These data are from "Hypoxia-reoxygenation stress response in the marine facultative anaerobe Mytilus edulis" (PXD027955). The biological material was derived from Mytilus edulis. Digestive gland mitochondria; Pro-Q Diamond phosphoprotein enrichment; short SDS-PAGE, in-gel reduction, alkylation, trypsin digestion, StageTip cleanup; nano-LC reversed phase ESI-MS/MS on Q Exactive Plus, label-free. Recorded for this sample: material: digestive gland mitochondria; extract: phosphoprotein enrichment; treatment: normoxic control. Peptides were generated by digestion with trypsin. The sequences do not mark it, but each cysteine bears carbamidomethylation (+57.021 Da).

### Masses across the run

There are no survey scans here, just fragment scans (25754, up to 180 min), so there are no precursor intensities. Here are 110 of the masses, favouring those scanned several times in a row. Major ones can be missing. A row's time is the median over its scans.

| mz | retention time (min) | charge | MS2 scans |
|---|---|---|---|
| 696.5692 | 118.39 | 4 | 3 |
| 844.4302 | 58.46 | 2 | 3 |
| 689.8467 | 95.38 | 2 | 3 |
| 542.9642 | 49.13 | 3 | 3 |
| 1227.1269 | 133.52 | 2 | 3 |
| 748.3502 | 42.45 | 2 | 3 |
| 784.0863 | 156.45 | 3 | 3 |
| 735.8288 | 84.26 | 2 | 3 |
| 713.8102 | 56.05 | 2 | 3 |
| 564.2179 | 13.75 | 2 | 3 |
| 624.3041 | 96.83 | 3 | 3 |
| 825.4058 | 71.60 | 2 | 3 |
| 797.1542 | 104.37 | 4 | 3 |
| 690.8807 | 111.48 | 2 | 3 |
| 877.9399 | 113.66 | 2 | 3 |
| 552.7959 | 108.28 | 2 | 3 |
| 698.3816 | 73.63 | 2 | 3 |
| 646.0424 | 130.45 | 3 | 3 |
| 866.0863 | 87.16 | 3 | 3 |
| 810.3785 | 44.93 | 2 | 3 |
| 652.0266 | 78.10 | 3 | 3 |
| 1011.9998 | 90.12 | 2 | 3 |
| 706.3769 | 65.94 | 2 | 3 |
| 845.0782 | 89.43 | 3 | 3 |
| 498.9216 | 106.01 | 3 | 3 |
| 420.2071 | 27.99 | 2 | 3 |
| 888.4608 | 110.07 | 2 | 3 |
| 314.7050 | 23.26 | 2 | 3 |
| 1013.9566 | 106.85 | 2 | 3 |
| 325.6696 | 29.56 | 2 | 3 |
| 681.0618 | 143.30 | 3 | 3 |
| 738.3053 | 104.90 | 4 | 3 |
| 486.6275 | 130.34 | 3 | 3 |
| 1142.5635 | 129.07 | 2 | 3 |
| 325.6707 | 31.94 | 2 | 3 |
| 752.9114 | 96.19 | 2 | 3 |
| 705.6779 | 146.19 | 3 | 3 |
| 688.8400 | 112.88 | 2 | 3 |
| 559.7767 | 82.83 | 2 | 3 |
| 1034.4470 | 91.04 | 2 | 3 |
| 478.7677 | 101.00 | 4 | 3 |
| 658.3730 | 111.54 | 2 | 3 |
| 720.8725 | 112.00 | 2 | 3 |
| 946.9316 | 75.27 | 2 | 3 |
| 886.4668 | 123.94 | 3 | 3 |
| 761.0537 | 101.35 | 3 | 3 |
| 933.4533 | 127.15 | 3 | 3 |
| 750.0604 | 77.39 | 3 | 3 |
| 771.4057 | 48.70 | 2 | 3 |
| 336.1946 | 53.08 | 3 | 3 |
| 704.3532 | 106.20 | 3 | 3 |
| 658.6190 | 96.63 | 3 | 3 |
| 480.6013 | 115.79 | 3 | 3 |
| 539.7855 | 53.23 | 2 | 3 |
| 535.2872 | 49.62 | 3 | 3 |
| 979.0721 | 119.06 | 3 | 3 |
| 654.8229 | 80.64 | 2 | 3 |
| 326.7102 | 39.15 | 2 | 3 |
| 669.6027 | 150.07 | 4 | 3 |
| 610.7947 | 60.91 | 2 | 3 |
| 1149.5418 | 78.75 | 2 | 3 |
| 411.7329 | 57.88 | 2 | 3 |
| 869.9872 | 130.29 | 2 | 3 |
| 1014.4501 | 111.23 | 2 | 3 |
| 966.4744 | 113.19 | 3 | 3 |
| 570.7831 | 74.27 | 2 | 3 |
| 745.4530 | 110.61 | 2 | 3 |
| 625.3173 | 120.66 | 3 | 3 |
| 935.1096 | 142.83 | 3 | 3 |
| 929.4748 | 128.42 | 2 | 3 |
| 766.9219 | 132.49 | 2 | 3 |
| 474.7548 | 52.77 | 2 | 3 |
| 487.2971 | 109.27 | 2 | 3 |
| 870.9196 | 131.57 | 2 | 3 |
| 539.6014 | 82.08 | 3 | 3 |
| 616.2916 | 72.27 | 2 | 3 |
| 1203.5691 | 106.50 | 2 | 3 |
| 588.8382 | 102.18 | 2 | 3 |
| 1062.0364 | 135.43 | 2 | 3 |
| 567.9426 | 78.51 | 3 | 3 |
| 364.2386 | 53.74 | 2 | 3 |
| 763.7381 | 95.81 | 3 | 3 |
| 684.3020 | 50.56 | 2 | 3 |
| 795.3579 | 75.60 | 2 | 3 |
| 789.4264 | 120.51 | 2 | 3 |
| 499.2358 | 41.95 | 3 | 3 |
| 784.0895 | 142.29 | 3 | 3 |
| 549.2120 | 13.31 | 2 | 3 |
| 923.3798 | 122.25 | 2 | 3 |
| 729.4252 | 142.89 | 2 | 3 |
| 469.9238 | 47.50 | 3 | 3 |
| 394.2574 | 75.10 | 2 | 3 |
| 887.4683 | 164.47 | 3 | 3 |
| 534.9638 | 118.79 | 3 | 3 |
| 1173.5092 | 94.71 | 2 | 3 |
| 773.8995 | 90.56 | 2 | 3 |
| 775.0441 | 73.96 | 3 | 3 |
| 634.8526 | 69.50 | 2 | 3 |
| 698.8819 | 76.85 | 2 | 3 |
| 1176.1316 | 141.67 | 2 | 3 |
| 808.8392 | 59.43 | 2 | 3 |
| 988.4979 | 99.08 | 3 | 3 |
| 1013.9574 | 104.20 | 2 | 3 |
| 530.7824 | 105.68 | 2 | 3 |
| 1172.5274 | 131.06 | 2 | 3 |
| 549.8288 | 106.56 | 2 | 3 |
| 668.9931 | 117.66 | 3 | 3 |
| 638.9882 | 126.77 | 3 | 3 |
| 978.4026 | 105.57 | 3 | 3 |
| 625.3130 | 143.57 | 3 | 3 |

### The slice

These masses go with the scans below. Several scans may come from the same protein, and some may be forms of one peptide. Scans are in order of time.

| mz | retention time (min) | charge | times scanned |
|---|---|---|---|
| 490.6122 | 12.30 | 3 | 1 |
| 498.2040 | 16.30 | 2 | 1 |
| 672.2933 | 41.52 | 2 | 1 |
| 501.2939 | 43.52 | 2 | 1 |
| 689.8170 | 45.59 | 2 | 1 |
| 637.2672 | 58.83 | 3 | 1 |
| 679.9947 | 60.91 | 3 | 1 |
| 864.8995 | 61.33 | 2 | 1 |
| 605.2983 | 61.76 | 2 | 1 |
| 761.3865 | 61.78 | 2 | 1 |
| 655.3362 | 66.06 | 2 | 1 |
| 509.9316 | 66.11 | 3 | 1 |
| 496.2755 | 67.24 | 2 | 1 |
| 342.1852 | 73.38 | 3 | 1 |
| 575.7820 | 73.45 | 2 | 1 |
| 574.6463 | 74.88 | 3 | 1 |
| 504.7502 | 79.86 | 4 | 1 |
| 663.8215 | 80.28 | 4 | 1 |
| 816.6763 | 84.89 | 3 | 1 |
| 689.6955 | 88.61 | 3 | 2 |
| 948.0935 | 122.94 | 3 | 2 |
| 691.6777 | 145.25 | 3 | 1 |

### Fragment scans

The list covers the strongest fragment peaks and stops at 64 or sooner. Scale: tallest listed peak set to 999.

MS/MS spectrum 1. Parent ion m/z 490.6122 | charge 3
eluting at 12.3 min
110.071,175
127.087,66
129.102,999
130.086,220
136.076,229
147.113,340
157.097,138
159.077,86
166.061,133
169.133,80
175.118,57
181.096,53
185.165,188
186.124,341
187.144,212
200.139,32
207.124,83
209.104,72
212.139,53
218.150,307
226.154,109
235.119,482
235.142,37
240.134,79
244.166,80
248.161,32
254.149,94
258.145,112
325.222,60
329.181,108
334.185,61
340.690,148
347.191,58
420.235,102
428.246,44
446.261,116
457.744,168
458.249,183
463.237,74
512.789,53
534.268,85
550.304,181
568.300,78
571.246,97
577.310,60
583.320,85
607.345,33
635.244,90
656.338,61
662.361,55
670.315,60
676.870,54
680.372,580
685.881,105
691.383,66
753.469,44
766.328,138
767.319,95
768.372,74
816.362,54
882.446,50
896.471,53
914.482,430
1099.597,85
Top hit: VGTIGKPHPHVEAK, secure, 99%
From: Medium-chain acyl-CoA ligase ACSF2, mitochondrial (MEDL_16277, A0A8S3R3R6)
Interpreted peaks: 110.071 = imm(H); 129.102 = a2+; 130.086 = y1-NH3+; 147.113 = y1+; 157.097 = b2+; 159.077 = internal-GT; 186.124 = internal-GK; 200.139 = y2-H2O+; 207.124 = internal-PH-CO; 218.150 = y2+; 226.154 = internal-KP; 235.119 = internal-PH; 240.134 = b3-H2O+; 258.145 = b3+; 329.181 = y3-H2O+; 334.185 = internal-PHV; 340.690 = y6++; 347.191 = y3+; 420.235 = internal-GKPH; 428.246 = b5+; 446.261 = y4+; 457.744 = y8++; 458.249 = y8++ isotope; 512.789 = b10++; 534.268 = internal-PHVEA; 550.304 = y10++; 568.300 = internal-PHPHV; 583.320 = y5+; 662.361 = b13++; 676.870 = y13-H2O++; 680.372 = y6+; 685.881 = y13++; 896.471 = y8-H2O+; 914.482 = y8+; 1099.597 = y10+

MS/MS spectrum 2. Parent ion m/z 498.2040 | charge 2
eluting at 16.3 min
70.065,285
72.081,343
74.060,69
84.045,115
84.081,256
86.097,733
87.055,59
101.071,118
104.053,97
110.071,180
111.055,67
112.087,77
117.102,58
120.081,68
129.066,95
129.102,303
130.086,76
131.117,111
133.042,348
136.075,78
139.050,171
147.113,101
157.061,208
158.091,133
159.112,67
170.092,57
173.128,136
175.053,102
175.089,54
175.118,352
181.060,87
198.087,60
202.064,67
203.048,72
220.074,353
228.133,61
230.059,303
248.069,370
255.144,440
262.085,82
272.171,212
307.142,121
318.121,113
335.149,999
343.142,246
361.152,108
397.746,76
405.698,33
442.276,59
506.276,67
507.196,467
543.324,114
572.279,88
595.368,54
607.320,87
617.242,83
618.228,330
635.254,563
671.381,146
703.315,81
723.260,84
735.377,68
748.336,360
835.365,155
Top hit: CSIQGDCR, secure, 99%
From: PLXNA (MEDL_1020, A0A8S3PQ76)
Interpreted peaks: 84.045 = imm(Q-NH3); 86.097 = imm(L/I); 101.071 = imm(Q); 112.087 = imm(R-NH3); 133.042 = a1+; 158.091 = y1-NH3+; 175.118 = y1+; 220.074 = a2+; 230.059 = b2-H2O+; 248.069 = b2+; 318.121 = y2-NH3+; 335.149 = y2+; 343.142 = b3-H2O+; 361.152 = b3+; 507.196 = y4+; 617.242 = y5-H2O+; 618.228 = y5-NH3+; 635.254 = y5+; 748.336 = y6+; 835.365 = y7+

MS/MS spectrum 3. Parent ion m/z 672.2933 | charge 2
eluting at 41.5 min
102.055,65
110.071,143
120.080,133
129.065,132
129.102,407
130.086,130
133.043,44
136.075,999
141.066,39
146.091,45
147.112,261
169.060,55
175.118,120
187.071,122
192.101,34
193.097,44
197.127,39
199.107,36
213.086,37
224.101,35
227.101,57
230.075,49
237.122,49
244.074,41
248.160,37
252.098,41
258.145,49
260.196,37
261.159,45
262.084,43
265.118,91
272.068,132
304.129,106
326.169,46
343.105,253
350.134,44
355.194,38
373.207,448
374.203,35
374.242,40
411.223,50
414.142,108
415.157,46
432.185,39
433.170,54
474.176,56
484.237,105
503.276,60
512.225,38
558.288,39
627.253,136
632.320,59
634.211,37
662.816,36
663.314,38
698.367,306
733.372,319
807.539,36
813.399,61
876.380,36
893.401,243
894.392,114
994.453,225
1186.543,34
Top hit: EGYTCTEENIK, secure, 99%
From: Medium-chain acyl-CoA ligase ACSF2, mitochondrial (MEDL_16277, A0A8S3R3R6)
Interpreted peaks: 102.055 = a1+; 129.102 = y1-H2O+; 130.086 = y1-NH3+; 133.043 = imm(C(cam)); 136.075 = imm(Y); 147.112 = y1+; 169.060 = b2-H2O+; 187.071 = b2+; 260.196 = y2+; 350.134 = b3+; 374.242 = y3+; 433.170 = b4-H2O+; 503.276 = y4+; 632.320 = y5+; 733.372 = y6+; 876.380 = y7-NH3+; 893.401 = y7+; 994.453 = y8+

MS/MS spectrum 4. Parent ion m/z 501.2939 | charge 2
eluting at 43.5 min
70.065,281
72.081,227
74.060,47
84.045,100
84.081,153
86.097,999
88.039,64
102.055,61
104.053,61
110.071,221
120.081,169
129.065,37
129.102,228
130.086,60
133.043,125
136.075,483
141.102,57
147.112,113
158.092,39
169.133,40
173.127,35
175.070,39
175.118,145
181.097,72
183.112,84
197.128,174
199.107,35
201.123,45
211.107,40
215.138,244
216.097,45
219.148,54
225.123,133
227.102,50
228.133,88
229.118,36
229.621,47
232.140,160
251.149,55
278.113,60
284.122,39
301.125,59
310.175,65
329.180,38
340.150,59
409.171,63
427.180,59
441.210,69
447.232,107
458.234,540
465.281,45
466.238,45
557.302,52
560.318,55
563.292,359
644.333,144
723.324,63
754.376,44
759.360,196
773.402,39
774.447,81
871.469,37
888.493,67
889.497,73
Top hit: INTLLHYK, secure, 99%
From: PLXNA (MEDL_1020, A0A8S3PQ76)
Interpreted peaks: 74.060 = imm(T); 84.081 = imm(K-NH3); 86.097 = imm(L/I); 110.071 = imm(H); 129.102 = y1-H2O+; 130.086 = y1-NH3+; 136.075 = imm(Y); 147.112 = y1+; 211.107 = b2-NH3+; 228.133 = b2+; 310.175 = y2+; 329.180 = b3+; 447.232 = y3+; 465.281 = internal-TLLH; 560.318 = y4+; 774.447 = y6+; 871.469 = y7-NH3+; 888.493 = y7+; 889.497 = y7+ isotope

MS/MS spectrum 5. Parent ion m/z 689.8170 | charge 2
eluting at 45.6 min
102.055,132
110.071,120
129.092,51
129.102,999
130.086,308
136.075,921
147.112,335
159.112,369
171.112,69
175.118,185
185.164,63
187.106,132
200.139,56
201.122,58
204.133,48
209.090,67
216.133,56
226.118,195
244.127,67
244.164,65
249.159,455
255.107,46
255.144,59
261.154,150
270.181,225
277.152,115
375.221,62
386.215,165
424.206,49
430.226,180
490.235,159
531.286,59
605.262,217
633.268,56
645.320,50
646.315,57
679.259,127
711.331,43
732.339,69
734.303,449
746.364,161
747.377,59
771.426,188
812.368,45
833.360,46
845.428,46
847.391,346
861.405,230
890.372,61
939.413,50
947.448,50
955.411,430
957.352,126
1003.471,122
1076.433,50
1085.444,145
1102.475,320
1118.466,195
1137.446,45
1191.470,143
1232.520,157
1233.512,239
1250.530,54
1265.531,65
Top hit: LYYDREDYNK, secure, 99%
From: COP9 signalosome complex subunit 2 (MEDL_5349, A0A8S3Q247)
Interpreted peaks: 102.055 = imm(E); 129.102 = y1-H2O+; 130.086 = y1-NH3+; 136.075 = imm(Y); 147.112 = y1+; 244.127 = y2-NH3+; 249.159 = a2+; 261.154 = y2+; 277.152 = b2+; 633.268 = y9++; 711.331 = b5+; 939.413 = y7+; 955.411 = b7+; 1085.444 = y8-NH3+; 1102.475 = y8+; 1118.466 = b8+; 1232.520 = b9+; 1265.531 = y9+

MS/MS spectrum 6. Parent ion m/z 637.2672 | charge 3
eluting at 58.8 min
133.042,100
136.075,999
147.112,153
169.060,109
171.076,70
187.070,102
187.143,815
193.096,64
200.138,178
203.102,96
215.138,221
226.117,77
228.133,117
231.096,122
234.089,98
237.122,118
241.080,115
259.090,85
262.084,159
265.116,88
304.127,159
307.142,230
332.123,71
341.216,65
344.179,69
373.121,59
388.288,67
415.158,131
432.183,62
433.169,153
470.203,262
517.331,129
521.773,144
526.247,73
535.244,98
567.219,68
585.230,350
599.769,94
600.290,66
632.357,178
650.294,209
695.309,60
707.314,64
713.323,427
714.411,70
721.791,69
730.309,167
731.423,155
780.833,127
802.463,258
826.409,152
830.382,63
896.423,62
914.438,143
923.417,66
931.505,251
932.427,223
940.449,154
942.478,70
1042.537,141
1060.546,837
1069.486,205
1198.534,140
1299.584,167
Compared with scan 3, this peptide measures about 566.21 Da heavier. Shared peaks include that scan's b2+ and y1+. Shifted by that mass: that scan's y2+ to 826.409 (y6+ here), y3+ to 940.449 (y7+ here), y4+ to 1069.486 (y8+ here), y5+ to 1198.534 (y9+ here), y6+ to 1299.584 (y10+ here).
Top hit: EGYTCTEENIKDYCK, secure, 99%
From: Medium-chain acyl-CoA ligase ACSF2, mitochondrial (MEDL_16277, A0A8S3R3R6)
Interpreted peaks: 133.042 = imm(C(cam)); 136.075 = imm(Y); 147.112 = y1+; 169.060 = b2-H2O+; 187.070 = b2+; 200.138 = internal-NI-CO; 203.102 = internal-TE-CO; 228.133 = internal-NI; 231.096 = internal-TE; 234.089 = internal-TC-CO; 237.122 = internal-YT-CO; 241.080 = internal-EE-H2O; 259.090 = internal-EE; 262.084 = internal-TC; 265.116 = internal-YT; 307.142 = y2+; 332.123 = b3-H2O+; 433.169 = b4-H2O+; 470.203 = y3+; 526.247 = y8-H2O++; 567.219 = y4-H2O+; 585.230 = y4+; 599.769 = y9++; 650.294 = y10++; 695.309 = y5-H2O+; 713.323 = y5+; 721.791 = y11-NH3++; 730.309 = y11++; 780.833 = y12++; 826.409 = y6+; 923.417 = y7-NH3+; 940.449 = y7+; 1069.486 = y8+; 1198.534 = y9+; 1299.584 = y10+

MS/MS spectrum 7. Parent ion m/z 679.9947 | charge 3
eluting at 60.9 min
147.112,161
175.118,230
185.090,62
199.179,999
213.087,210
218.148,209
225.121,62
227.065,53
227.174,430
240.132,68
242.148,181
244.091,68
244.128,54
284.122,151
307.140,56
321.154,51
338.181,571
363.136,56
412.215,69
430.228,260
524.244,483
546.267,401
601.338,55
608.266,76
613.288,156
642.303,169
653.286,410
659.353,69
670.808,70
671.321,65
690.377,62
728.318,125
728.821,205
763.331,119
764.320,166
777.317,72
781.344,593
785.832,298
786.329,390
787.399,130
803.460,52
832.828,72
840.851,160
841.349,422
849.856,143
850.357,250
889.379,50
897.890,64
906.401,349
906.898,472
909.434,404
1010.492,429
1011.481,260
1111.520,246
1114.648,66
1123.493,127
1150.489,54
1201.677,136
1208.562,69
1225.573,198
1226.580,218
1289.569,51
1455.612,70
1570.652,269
Top hit: LILQDDDNTTKQEGEYR, secure, 99%
From: PLXNA (MEDL_1020, A0A8S3PQ76)
Interpreted peaks: 175.118 = y1+; 199.179 = a2+; 227.174 = b2+; 242.148 = internal-LQ; 244.091 = internal-QD; 321.154 = y2-NH3+; 338.181 = y2+; 524.244 = y4+; 613.288 = y10++; 653.286 = y5+; 670.808 = y11++; 728.318 = y12++; 728.821 = y12++ isotope; 763.331 = y6-H2O+; 764.320 = y6-NH3+; 777.317 = y13-NH3++; 781.344 = y6+; 785.832 = y13++; 786.329 = y13++ isotope; 840.851 = y14-H2O++; 841.349 = y14-NH3++; 849.856 = y14++; 850.357 = y14++ isotope; 897.890 = y15-NH3++; 906.401 = y15++; 906.898 = y15++ isotope; 909.434 = y7+; 1010.492 = y8+; 1111.520 = y9+; 1225.573 = y10+; 1226.580 = y10+ isotope; 1455.612 = y12+; 1570.652 = y13+

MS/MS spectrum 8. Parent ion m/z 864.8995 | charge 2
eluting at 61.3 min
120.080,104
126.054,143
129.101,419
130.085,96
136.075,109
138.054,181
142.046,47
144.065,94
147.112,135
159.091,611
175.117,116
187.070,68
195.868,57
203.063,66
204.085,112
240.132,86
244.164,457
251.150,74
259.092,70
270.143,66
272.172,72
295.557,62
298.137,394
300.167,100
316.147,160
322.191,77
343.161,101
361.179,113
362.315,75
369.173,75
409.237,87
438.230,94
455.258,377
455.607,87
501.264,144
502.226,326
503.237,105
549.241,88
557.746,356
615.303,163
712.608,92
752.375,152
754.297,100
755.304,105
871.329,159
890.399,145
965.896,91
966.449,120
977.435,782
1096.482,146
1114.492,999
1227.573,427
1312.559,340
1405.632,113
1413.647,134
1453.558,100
Top hit: DSIWLHSSSTCPNPK, secure, 99%
From: PLXNA (MEDL_1020, A0A8S3PQ76)
Interpreted peaks: 129.101 = y1-H2O+; 130.085 = y1-NH3+; 147.112 = y1+; 159.091 = imm(W); 203.063 = b2+; 244.164 = y2+; 251.150 = internal-LH; 272.172 = internal-IW-CO; 298.137 = b3-H2O+; 300.167 = internal-IW; 316.147 = b3+; 438.230 = y4-NH3+; 455.258 = y4+; 502.226 = b4+; 549.241 = y10-NH3++; 557.746 = y10++; 615.303 = b5+; 752.375 = b6+; 890.399 = y8+; 977.435 = y9+; 1096.482 = y10-H2O+; 1114.492 = y10+; 1227.573 = y11+; 1413.647 = y12+

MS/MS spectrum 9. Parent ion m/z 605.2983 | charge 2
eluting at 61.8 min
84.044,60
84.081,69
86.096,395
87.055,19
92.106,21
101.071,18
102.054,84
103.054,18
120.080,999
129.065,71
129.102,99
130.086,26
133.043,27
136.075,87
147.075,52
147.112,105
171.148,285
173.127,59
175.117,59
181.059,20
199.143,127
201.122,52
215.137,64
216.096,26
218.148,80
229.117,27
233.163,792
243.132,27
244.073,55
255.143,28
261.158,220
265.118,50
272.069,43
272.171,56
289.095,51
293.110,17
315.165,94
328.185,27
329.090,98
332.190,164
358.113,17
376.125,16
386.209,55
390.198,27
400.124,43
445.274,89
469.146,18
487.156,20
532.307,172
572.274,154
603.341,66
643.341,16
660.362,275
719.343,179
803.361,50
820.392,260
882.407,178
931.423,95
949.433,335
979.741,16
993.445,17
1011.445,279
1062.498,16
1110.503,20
Top hit: FLECGASLNAK, secure, 99%
From: CUB domain-containing protein (MEDL_17712, A0A8S3R355)
Interpreted peaks: 84.044 = imm(E-H2O); 84.081 = imm(K-NH3); 86.096 = imm(L/I); 87.055 = imm(N); 101.071 = internal-GA-CO; 102.054 = imm(E); 120.080 = imm(F); 129.065 = internal-GA; 129.102 = y1-H2O+; 130.086 = y1-NH3+; 133.043 = imm(C(cam)); 147.112 = y1+; 201.122 = y2-NH3+; 215.137 = internal-LE-CO; 216.096 = internal-GAS; 218.148 = y2+; 233.163 = a2+; 243.132 = internal-LE; 261.158 = b2+; 289.095 = internal-CGA; 315.165 = y3-NH3+; 332.190 = y3+; 376.125 = internal-CGAS; 390.198 = b3+; 445.274 = y4+; 532.307 = y5+; 603.341 = y6+; 643.341 = y7-NH3+; 660.362 = y7+; 803.361 = y8-NH3+; 820.392 = y8+; 931.423 = y9-H2O+; 949.433 = y9+

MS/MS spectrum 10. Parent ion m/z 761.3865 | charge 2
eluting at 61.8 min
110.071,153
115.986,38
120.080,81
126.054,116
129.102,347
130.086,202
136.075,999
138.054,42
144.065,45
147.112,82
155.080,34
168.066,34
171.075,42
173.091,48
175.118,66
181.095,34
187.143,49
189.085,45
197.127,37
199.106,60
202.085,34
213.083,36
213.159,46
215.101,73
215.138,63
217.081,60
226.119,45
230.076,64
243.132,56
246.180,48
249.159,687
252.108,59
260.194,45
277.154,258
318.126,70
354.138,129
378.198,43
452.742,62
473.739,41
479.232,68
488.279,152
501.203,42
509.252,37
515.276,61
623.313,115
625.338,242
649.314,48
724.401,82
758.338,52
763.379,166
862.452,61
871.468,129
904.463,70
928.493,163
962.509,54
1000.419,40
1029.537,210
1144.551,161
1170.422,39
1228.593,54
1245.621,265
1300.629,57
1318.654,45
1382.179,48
Top hit: YLTDTGFVHNQVK, secure, 99%
From: PLXNA (MEDL_1020, A0A8S3PQ76)
Interpreted peaks: 110.071 = imm(H); 120.080 = imm(F); 129.102 = y1-H2O+; 130.086 = y1-NH3+; 136.075 = imm(Y); 147.112 = y1+; 187.143 = internal-LT-CO; 189.085 = internal-TD-CO; 197.127 = internal-LT-H2O; 215.138 = internal-LT; 217.081 = internal-TD; 246.180 = y2+; 249.159 = a2+; 252.108 = internal-HN; 277.154 = b2+; 318.126 = internal-TDT; 378.198 = b3+; 479.232 = internal-VHNQ; 488.279 = y4+; 515.276 = y9++; 623.313 = y11++; 625.338 = y5+; 724.401 = y6+; 871.468 = y7+; 928.493 = y8+; 1029.537 = y9+; 1144.551 = y10+; 1228.593 = y11-NH3+; 1245.621 = y11+

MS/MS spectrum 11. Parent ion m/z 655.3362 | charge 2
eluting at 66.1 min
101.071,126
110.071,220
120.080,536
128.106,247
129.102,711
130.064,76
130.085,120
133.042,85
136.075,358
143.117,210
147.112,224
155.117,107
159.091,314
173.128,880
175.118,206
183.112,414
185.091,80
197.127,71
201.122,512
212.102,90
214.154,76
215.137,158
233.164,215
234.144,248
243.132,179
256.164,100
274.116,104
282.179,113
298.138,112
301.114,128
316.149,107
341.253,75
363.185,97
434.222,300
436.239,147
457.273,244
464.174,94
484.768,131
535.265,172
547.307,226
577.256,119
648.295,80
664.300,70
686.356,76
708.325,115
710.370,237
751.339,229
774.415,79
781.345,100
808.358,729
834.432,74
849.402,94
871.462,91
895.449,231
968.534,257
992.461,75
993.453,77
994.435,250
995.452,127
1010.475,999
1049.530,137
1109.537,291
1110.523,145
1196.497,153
Top hit: VTVN(deam)GQYLAESK, secure, 99%
From: PLXNA (MEDL_1020, A0A8S3PQ76)
Interpreted peaks: 101.071 = imm(Q); 129.102 = y1-H2O+; 130.085 = y1-NH3+; 136.075 = imm(Y); 147.112 = y1+; 173.128 = a2+; 183.112 = b2-H2O+; 201.122 = b2+; 234.144 = y2+; 282.179 = b3-H2O+; 298.138 = internal-TVN(deam)-H2O; 301.114 = internal-N(deam)GQ; 316.149 = internal-TVN(deam); 363.185 = y3+; 434.222 = y4+; 464.174 = internal-N(deam)GQY; 547.307 = y5+; 710.370 = y6+; 895.449 = y8+; 992.461 = y9-H2O+; 993.453 = y9-NH3+; 1010.475 = y9+; 1109.537 = y10+

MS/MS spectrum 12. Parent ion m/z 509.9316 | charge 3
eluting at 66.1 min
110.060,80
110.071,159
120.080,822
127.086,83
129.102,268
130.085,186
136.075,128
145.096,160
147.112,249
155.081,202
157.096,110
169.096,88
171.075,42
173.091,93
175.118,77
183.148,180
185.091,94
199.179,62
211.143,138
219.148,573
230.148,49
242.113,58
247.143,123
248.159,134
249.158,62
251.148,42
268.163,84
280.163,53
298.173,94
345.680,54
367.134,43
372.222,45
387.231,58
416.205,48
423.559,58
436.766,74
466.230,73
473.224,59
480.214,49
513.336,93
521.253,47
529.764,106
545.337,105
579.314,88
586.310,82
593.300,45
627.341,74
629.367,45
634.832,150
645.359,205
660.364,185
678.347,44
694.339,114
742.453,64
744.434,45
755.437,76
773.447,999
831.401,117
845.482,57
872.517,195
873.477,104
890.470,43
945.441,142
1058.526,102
Top hit: ATSPLLNHDLSMTK, secure, 99%
From: CUB domain-containing protein (MEDL_17712, A0A8S3R355)
Interpreted peaks: 110.071 = imm(H); 129.102 = y1-H2O+; 130.085 = y1-NH3+; 145.096 = a2+; 147.112 = y1+; 155.081 = b2-H2O+; 173.091 = b2+; 230.148 = y2-H2O+; 242.113 = b3-H2O+; 248.159 = y2+; 280.163 = internal-SPL-H2O; 298.173 = internal-SPL; 367.134 = internal-NHD; 416.205 = y7++; 423.559 = y11+++; 466.230 = y4+; 473.224 = y8++; 480.214 = internal-LNHD; 521.253 = y9-NH3++; 529.764 = y9++; 579.314 = y5+; 586.310 = y10++; 634.832 = y11++; 678.347 = y12++; 694.339 = y6+; 831.401 = y7+; 945.441 = y8+; 1058.526 = y9+

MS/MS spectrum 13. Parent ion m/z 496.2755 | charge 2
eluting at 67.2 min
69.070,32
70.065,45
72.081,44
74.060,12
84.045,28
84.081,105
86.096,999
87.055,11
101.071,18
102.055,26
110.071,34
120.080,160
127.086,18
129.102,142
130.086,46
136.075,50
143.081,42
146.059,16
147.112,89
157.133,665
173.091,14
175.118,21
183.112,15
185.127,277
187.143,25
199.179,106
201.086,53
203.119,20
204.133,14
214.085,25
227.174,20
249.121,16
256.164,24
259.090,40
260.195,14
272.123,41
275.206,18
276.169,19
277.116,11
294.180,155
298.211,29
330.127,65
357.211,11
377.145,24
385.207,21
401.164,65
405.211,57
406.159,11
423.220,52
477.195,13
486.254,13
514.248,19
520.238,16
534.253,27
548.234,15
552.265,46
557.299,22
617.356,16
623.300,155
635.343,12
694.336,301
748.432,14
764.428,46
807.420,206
Top hit: AIIAAEEFK, secure, 99%
From: Medium-chain acyl-CoA ligase ACSF2, mitochondrial (MEDL_16277, A0A8S3R3R6)
Interpreted peaks: 84.045 = imm(E-H2O); 84.081 = imm(K-NH3); 86.096 = imm(L/I); 102.055 = imm(E); 120.080 = imm(F); 129.102 = y1-H2O+; 130.086 = y1-NH3+; 143.081 = internal-AA; 147.112 = y1+; 157.133 = a2+; 173.091 = internal-AE-CO; 185.127 = b2+; 199.179 = internal-II-CO; 201.086 = internal-AE; 227.174 = internal-II; 249.121 = internal-EF-CO; 256.164 = internal-IAA; 259.090 = internal-EE; 272.123 = internal-AAE; 276.169 = y2-H2O+; 277.116 = internal-EF; 294.180 = y2+; 298.211 = b3+; 330.127 = internal-AEE; 385.207 = internal-IAAE; 401.164 = internal-AAEE; 405.211 = y3-H2O+; 406.159 = internal-EEF; 423.220 = y3+; 477.195 = internal-AEEF; 534.253 = y4-H2O+; 552.265 = y4+; 623.300 = y5+; 694.336 = y6+; 807.420 = y7+

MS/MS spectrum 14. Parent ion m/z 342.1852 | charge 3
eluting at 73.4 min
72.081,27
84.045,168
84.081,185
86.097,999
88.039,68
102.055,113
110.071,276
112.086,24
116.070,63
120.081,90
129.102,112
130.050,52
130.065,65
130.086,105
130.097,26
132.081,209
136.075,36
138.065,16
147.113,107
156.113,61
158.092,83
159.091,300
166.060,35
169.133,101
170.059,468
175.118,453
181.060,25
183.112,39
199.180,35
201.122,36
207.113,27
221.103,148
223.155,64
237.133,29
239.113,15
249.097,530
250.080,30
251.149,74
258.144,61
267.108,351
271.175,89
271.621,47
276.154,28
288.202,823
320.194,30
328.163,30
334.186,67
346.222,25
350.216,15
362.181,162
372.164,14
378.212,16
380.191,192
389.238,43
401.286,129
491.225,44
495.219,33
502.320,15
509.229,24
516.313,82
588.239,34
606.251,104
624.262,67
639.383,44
Top hit: EHIEDLLR, secure, 99%
From: COP9 signalosome complex subunit 2 (MEDL_5349, A0A8S3Q247)
Interpreted peaks: 84.045 = imm(E-H2O); 86.097 = imm(L/I); 88.039 = imm(D); 102.055 = a1+; 110.071 = imm(H); 112.086 = imm(R-NH3); 158.092 = y1-NH3+; 175.118 = y1+; 223.155 = internal-HI-CO; 239.113 = a2+; 249.097 = b2-H2O+; 251.149 = internal-HI; 267.108 = b2+; 271.175 = y2-NH3+; 288.202 = y2+; 362.181 = b3-H2O+; 380.191 = b3+; 401.286 = y3+; 491.225 = b4-H2O+; 495.219 = internal-HIED; 509.229 = b4+; 516.313 = y4+; 606.251 = b5-H2O+; 624.262 = b5+

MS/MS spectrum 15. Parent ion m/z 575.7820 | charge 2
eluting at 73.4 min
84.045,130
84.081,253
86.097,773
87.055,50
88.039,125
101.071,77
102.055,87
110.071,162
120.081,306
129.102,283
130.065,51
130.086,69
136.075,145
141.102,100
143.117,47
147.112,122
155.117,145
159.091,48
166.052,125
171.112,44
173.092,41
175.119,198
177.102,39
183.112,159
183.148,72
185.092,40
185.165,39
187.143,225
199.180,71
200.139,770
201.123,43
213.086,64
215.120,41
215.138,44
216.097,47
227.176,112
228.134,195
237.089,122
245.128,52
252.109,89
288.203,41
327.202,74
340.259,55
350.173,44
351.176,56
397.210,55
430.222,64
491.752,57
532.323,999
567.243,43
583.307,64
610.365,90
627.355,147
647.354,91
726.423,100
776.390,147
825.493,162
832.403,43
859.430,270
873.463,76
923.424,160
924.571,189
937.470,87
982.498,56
Top hit: NIM(ox)EDPFIR, secure, 99%
From: COP9 signalosome complex subunit 2 (MEDL_5349, A0A8S3Q247)
Interpreted peaks: 84.045 = imm(E-H2O); 86.097 = imm(L/I); 87.055 = a1+; 88.039 = imm(D); 102.055 = imm(E); 120.081 = imm(F); 175.119 = y1+; 185.092 = internal-DP-CO; 200.139 = a2+; 213.086 = internal-DP; 228.134 = b2+; 245.128 = internal-PF; 288.203 = y2+; 532.323 = y4+; 647.354 = y5+; 776.390 = y6+; 859.430 = y7-CH4SO+; 923.424 = y7+
Looks chimeric with: NIVVVPNIQR/2 at m/z 576.35, with 327.202 = b3+; 627.355 = y5+; 726.423 = y6+; 825.493 = y7+

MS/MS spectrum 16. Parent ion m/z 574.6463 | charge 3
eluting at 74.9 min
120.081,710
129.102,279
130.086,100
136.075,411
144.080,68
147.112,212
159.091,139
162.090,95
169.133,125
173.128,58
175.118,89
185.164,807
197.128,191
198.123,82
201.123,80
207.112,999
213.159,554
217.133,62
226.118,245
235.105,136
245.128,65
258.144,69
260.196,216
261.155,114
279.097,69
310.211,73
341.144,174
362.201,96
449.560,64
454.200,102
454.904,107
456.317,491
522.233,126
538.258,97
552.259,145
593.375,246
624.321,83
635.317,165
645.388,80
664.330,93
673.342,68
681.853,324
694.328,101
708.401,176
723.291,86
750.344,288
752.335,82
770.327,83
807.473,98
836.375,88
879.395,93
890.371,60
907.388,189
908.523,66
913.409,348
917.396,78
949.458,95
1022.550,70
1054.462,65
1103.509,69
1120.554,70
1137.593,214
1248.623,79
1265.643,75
Top hit: VLFPQDNTVDHPVIK, secure, 99%
From: PLXNA (MEDL_1020, A0A8S3PQ76)
Interpreted peaks: 120.081 = imm(F); 129.102 = y1-H2O+; 130.086 = y1-NH3+; 147.112 = y1+; 169.133 = internal-PV-CO; 173.128 = internal-TV-CO; 185.164 = a2+; 197.128 = internal-PV; 198.123 = internal-PQ-CO; 201.123 = internal-TV; 213.159 = b2+; 217.133 = internal-FP-CO; 226.118 = internal-PQ; 245.128 = internal-FP; 260.196 = y2+; 310.211 = internal-PVI; 341.144 = internal-PQD; 454.904 = y12+++; 456.317 = y4+; 593.375 = y5+; 624.321 = y11-H2O++; 681.853 = y12++; 708.401 = y6+; 807.473 = y7+; 908.523 = y8+; 1120.554 = y10-NH3+; 1137.593 = y10+; 1265.643 = y11+

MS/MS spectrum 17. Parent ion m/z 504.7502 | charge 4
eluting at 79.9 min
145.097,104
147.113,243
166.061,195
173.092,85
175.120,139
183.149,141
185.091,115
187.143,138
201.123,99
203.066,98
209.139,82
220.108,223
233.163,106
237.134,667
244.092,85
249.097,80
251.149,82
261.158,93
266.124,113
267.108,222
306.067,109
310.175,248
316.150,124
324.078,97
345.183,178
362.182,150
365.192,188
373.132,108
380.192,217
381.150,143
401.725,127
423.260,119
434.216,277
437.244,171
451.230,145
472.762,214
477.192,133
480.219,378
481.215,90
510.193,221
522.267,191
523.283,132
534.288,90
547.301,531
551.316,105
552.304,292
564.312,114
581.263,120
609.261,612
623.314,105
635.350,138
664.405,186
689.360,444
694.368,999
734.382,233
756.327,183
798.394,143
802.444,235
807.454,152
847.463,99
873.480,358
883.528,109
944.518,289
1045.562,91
Top hit: VHQDEFNTTAALHELYK, secure, 99%
From: PLXNA (MEDL_1020, A0A8S3PQ76)
Interpreted peaks: 145.097 = internal-TA-CO; 147.113 = y1+; 173.092 = internal-TA; 209.139 = a2+; 237.134 = b2+; 244.092 = internal-QD; 249.097 = internal-HE-H2O; 251.149 = internal-LH; 266.124 = internal-HQ; 267.108 = internal-HE; 310.175 = y2+; 345.183 = y5++; 362.182 = internal-LHE-H2O; 365.192 = b3+; 373.132 = internal-QDE; 380.192 = internal-LHE; 381.150 = internal-HQD; 401.725 = y6++; 423.260 = y3+; 437.244 = y7++; 451.230 = internal-ALHE; 472.762 = y8++; 480.219 = b4+; 510.193 = internal-HQDE; 523.283 = y9++; 534.288 = y4-H2O+; 552.304 = y4+; 581.263 = a5+; 609.261 = b5+; 689.360 = y5+; 756.327 = b6+; 802.444 = y6+; 873.480 = y7+; 944.518 = y8+; 1045.562 = y9+

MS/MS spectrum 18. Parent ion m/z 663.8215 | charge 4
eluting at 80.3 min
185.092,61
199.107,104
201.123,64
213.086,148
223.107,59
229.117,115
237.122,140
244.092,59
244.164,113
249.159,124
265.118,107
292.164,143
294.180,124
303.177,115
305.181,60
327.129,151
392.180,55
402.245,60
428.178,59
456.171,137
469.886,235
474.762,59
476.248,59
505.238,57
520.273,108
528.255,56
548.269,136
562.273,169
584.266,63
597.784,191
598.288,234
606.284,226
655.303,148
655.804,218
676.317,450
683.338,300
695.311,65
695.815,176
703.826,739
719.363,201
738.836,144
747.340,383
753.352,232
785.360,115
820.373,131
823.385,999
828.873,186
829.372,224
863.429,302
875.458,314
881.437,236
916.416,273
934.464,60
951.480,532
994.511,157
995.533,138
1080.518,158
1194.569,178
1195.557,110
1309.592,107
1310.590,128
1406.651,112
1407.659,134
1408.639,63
Top hit: YKVEYPTLYSPDNEKFNCVQR with an M+2 precursor, secure, 99%
From: Glutathione S-transferase 3, mitochondrial (MEDL_67844, A0A8S3VIE3)
Interpreted peaks: 185.092 = internal-SP; 199.107 = internal-PT; 201.123 = internal-VE-CO; 213.086 = internal-PD; 229.117 = internal-VE; 244.092 = internal-NE; 292.164 = b2+; 303.177 = y2+; 327.129 = internal-PDN; 392.180 = internal-VEY; 402.245 = y3+; 456.171 = internal-PDNE; 476.248 = y7++; 520.273 = b4+; 562.273 = y4+; 584.266 = internal-PDNEK; 597.784 = y9++; 598.288 = y9++ isotope; 655.303 = y10++; 655.804 = y10++ isotope; 676.317 = y5+; 683.338 = b5+; 695.311 = y11-NH3++; 695.815 = y11-NH3++ isotope; 703.826 = y11++; 747.340 = y12++; 823.385 = y6+; 828.873 = y13++; 829.372 = y13++ isotope; 863.429 = b7-H2O+; 881.437 = b7+; 951.480 = y7+; 1080.518 = y8+; 1194.569 = y9+; 1309.592 = y10+; 1310.590 = y10+ isotope; 1406.651 = y11+; 1407.659 = y11+ isotope

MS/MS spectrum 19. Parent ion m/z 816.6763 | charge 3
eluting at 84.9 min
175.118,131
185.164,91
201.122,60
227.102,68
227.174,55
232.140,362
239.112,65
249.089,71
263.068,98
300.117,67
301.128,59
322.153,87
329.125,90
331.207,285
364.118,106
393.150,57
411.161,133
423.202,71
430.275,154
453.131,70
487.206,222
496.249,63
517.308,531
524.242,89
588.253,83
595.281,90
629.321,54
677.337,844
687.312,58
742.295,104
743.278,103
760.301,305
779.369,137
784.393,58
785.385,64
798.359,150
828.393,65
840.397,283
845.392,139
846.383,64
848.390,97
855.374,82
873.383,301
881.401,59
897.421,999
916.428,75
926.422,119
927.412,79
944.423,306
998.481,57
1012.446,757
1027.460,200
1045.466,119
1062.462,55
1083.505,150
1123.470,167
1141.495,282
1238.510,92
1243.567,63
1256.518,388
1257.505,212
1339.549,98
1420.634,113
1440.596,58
Top hit: WYHTGDIATM(ox)DEDGYCSVVGR, secure, 99%
From: Medium-chain acyl-CoA ligase ACSF2, mitochondrial (MEDL_16277, A0A8S3R3R6)
Interpreted peaks: 175.118 = y1+; 232.140 = y2+; 239.112 = internal-HT; 249.089 = internal-TM(ox); 263.068 = internal-M(ox)D; 301.128 = internal-YH; 322.153 = a2+; 331.207 = y3+; 364.118 = internal-TM(ox)D; 411.161 = internal-HTGD; 430.275 = y4+; 487.206 = b3+; 517.308 = y5+; 588.253 = b4+; 677.337 = y6+; 742.295 = b6-H2O+; 760.301 = b6+; 840.397 = y7+; 845.392 = a7+; 855.374 = b7-H2O+; 873.383 = b7+; 897.421 = y8+; 916.428 = a8+; 944.423 = b8+; 1012.446 = y9+; 1027.460 = b9-H2O+; 1045.466 = b9+; 1123.470 = y10-H2O+; 1141.495 = y10+; 1238.510 = y11-H2O+; 1256.518 = y11+; 1339.549 = y12-CH4SO+; 1440.596 = y13-CH4SO+

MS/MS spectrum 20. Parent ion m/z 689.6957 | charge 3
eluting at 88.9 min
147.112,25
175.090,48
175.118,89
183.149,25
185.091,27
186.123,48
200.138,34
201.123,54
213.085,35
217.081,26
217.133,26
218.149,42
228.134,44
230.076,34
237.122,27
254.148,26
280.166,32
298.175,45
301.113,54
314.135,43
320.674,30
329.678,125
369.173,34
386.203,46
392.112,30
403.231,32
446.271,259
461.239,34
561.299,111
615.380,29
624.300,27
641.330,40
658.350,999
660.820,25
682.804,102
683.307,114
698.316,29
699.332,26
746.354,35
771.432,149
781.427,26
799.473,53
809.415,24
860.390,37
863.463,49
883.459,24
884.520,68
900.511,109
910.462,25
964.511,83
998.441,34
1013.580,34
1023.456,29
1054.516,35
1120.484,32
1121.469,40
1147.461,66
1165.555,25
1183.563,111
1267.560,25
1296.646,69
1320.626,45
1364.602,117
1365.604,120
Top hit: GKPLSYYTGSELLPDTVAR, secure, 99%
From: CUB domain-containing protein (MEDL_17712, A0A8S3R355)
Interpreted peaks: 175.118 = y1+; 185.091 = internal-PD-CO; 186.123 = b2+; 201.123 = internal-LS; 213.085 = internal-PD; 217.081 = internal-SE; 280.166 = internal-PLS-H2O; 298.175 = internal-PLS; 314.135 = internal-PDT; 320.674 = y6-H2O++; 329.678 = y6++; 446.271 = y4+; 461.239 = internal-PLSY; 561.299 = y5+; 624.300 = internal-PLSYY; 641.330 = y6-NH3+; 658.350 = y6+; 771.432 = y7+; 781.427 = a7+; 809.415 = b7+; 884.520 = y8+; 910.462 = b8+; 1054.516 = b10+; 1165.555 = b11-H2O+; 1183.563 = b11+; 1296.646 = b12+

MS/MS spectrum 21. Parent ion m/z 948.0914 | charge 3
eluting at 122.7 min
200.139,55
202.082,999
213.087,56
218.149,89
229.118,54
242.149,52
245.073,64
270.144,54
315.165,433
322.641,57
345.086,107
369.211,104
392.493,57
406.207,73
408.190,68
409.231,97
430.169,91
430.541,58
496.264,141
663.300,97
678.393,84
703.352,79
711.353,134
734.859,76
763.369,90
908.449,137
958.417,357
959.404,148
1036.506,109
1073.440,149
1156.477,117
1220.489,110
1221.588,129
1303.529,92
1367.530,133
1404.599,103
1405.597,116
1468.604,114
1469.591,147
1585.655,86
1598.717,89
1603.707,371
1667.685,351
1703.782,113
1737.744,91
Top hit: SNIVDSCLSVVAQTFM(ox)DSCSQSPHR with an M+1 precursor, probable, 90%
From: PLXNA (MEDL_1020, A0A8S3PQ76)
Interpreted peaks: 202.082 = b2+; 315.165 = b3+; 409.231 = y3+; 496.264 = y4+; 711.353 = y6+; 958.417 = y8+; 959.404 = b9-NH3+; 1073.440 = y9+; 1156.477 = y10-CH4SO+; 1220.489 = y10+; 1367.530 = y11+; 1404.599 = y12-CH4SO+; 1405.597 = y12-CH4SO+ isotope; 1468.604 = y12+; 1667.685 = y14+

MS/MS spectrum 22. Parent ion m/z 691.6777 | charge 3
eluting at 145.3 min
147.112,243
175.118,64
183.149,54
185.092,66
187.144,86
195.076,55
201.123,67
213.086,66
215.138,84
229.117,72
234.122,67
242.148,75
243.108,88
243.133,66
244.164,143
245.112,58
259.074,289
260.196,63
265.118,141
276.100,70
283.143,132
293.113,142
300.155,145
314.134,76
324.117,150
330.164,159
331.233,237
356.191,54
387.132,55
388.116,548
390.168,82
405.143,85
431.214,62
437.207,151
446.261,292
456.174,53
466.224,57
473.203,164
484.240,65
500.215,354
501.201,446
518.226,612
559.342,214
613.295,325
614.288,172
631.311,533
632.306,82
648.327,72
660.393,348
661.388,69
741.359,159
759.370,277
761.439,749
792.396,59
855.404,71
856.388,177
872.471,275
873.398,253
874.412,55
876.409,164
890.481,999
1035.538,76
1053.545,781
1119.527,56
Top hit: QM(ox)ELLQNFYETTLDALK, secure, 99%
From: COP9 signalosome complex subunit 2 (MEDL_5349, A0A8S3Q247)
Interpreted peaks: 147.112 = y1+; 187.144 = internal-TL-CO; 201.123 = internal-LD-CO; 215.138 = internal-TL; 229.117 = internal-LD; 242.148 = internal-LQ; 243.108 = internal-QN; 243.133 = internal-EL; 259.074 = b2-NH3+; 260.196 = y2+; 265.118 = internal-YE-CO; 276.100 = b2+; 293.113 = internal-YE; 300.155 = internal-LDA; 330.164 = internal-TLD; 331.233 = y3+; 356.191 = internal-LQN; 387.132 = b3-H2O+; 388.116 = b3-NH3+; 390.168 = internal-M(ox)EL; 405.143 = b3+; 431.214 = internal-TTLD; 446.261 = y4+; 500.215 = b4-H2O+; 501.201 = b4-NH3+; 518.226 = b4+; 559.342 = y5+; 613.295 = b5-H2O+; 614.288 = b5-NH3+; 631.311 = b5+; 660.393 = y6+; 741.359 = b6-H2O+; 759.370 = b6+; 761.439 = y7+; 855.404 = b7-H2O+; 856.388 = b7-NH3+; 872.471 = y8-H2O+; 890.481 = y8+; 1035.538 = y9-H2O+; 1053.545 = y9+

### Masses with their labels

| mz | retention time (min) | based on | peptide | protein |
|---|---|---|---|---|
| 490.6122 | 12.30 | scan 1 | VGTIGKPHPHVEAK | Medium-chain acyl-CoA ligase ACSF2, mitochondrial (A0A8S3R3R6) |
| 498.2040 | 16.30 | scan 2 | CSIQGDCR | PLXNA (A0A8S3PQ76) |
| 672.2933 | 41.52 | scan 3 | EGYTCTEENIK | Medium-chain acyl-CoA ligase ACSF2, mitochondrial (A0A8S3R3R6) |
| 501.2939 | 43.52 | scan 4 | INTLLHYK | PLXNA (A0A8S3PQ76) |
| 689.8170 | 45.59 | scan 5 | LYYDREDYNK | COP9 signalosome complex subunit 2 (A0A8S3Q247) |
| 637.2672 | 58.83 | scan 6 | EGYTCTEENIKDYCK | Medium-chain acyl-CoA ligase ACSF2, mitochondrial (A0A8S3R3R6) |
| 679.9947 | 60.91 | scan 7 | LILQDDDNTTKQEGEYR | PLXNA (A0A8S3PQ76) |
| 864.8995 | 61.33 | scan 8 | DSIWLHSSSTCPNPK | PLXNA (A0A8S3PQ76) |
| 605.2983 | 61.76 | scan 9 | FLECGASLNAK | CUB domain-containing protein (A0A8S3R355) |
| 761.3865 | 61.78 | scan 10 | YLTDTGFVHNQVK | PLXNA (A0A8S3PQ76) |
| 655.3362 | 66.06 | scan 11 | VTVN(deam)GQYLAESK | PLXNA (A0A8S3PQ76) |
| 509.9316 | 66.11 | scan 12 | ATSPLLNHDLSMTK | CUB domain-containing protein (A0A8S3R355) |
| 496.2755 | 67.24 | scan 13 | AIIAAEEFK | Medium-chain acyl-CoA ligase ACSF2, mitochondrial (A0A8S3R3R6) |
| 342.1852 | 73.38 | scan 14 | EHIEDLLR | COP9 signalosome complex subunit 2 (A0A8S3Q247) |
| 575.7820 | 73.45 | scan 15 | NIM(ox)EDPFIR | COP9 signalosome complex subunit 2 (A0A8S3Q247) |
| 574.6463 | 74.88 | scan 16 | VLFPQDNTVDHPVIK | PLXNA (A0A8S3PQ76) |
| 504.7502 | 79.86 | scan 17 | VHQDEFNTTAALHELYK | PLXNA (A0A8S3PQ76) |
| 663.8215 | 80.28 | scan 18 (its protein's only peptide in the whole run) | YKVEYPTLYSPDNEKFNCVQR with an M+2 precursor | Glutathione S-transferase 3, mitochondrial (A0A8S3VIE3) (rests on one peptide) |
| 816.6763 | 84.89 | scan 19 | WYHTGDIATM(ox)DEDGYCSVVGR | Medium-chain acyl-CoA ligase ACSF2, mitochondrial (A0A8S3R3R6) |
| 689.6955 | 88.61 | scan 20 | GKPLSYYTGSELLPDTVAR | CUB domain-containing protein (A0A8S3R355) |
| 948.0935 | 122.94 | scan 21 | SNIVDSCLSVVAQTFM(ox)DSCSQSPHR with an M+1 precursor | PLXNA (A0A8S3PQ76) |
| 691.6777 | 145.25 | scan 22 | QM(ox)ELLQNFYETTLDALK | COP9 signalosome complex subunit 2 (A0A8S3Q247) |

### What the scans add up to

- Scans 1, 3, 6, 13 and 19: 5 peptides of Medium-chain acyl-CoA ligase ACSF2, mitochondrial (MEDL_16277, A0A8S3R3R6). These scans cover residues 824-832, 1077-1090, 1134-1154 and 1206-1220 of its 1263 residues.
- Scans 2, 4, 7, 8, 10, 11, 16, 17 and 21: 9 peptides of PLXNA (MEDL_1020, A0A8S3PQ76). These scans cover residues 405-427, 501-512, 742-754, 906-920, 1154-1170, 1172-1179, 1360-1384 and 1435-1451 of its 1513 residues.
- Scans 5, 14, 15 and 22: 4 peptides of COP9 signalosome complex subunit 2 (MEDL_5349, A0A8S3Q247). These scans cover residues 118-134, 152-161 and 330-346 of its 436 residues.
- Scans 9, 12 and 20: 3 peptides of CUB domain-containing protein (MEDL_17712, A0A8S3R355). These scans cover residues 779-797, 832-842 and 900-913 of its 1043 residues.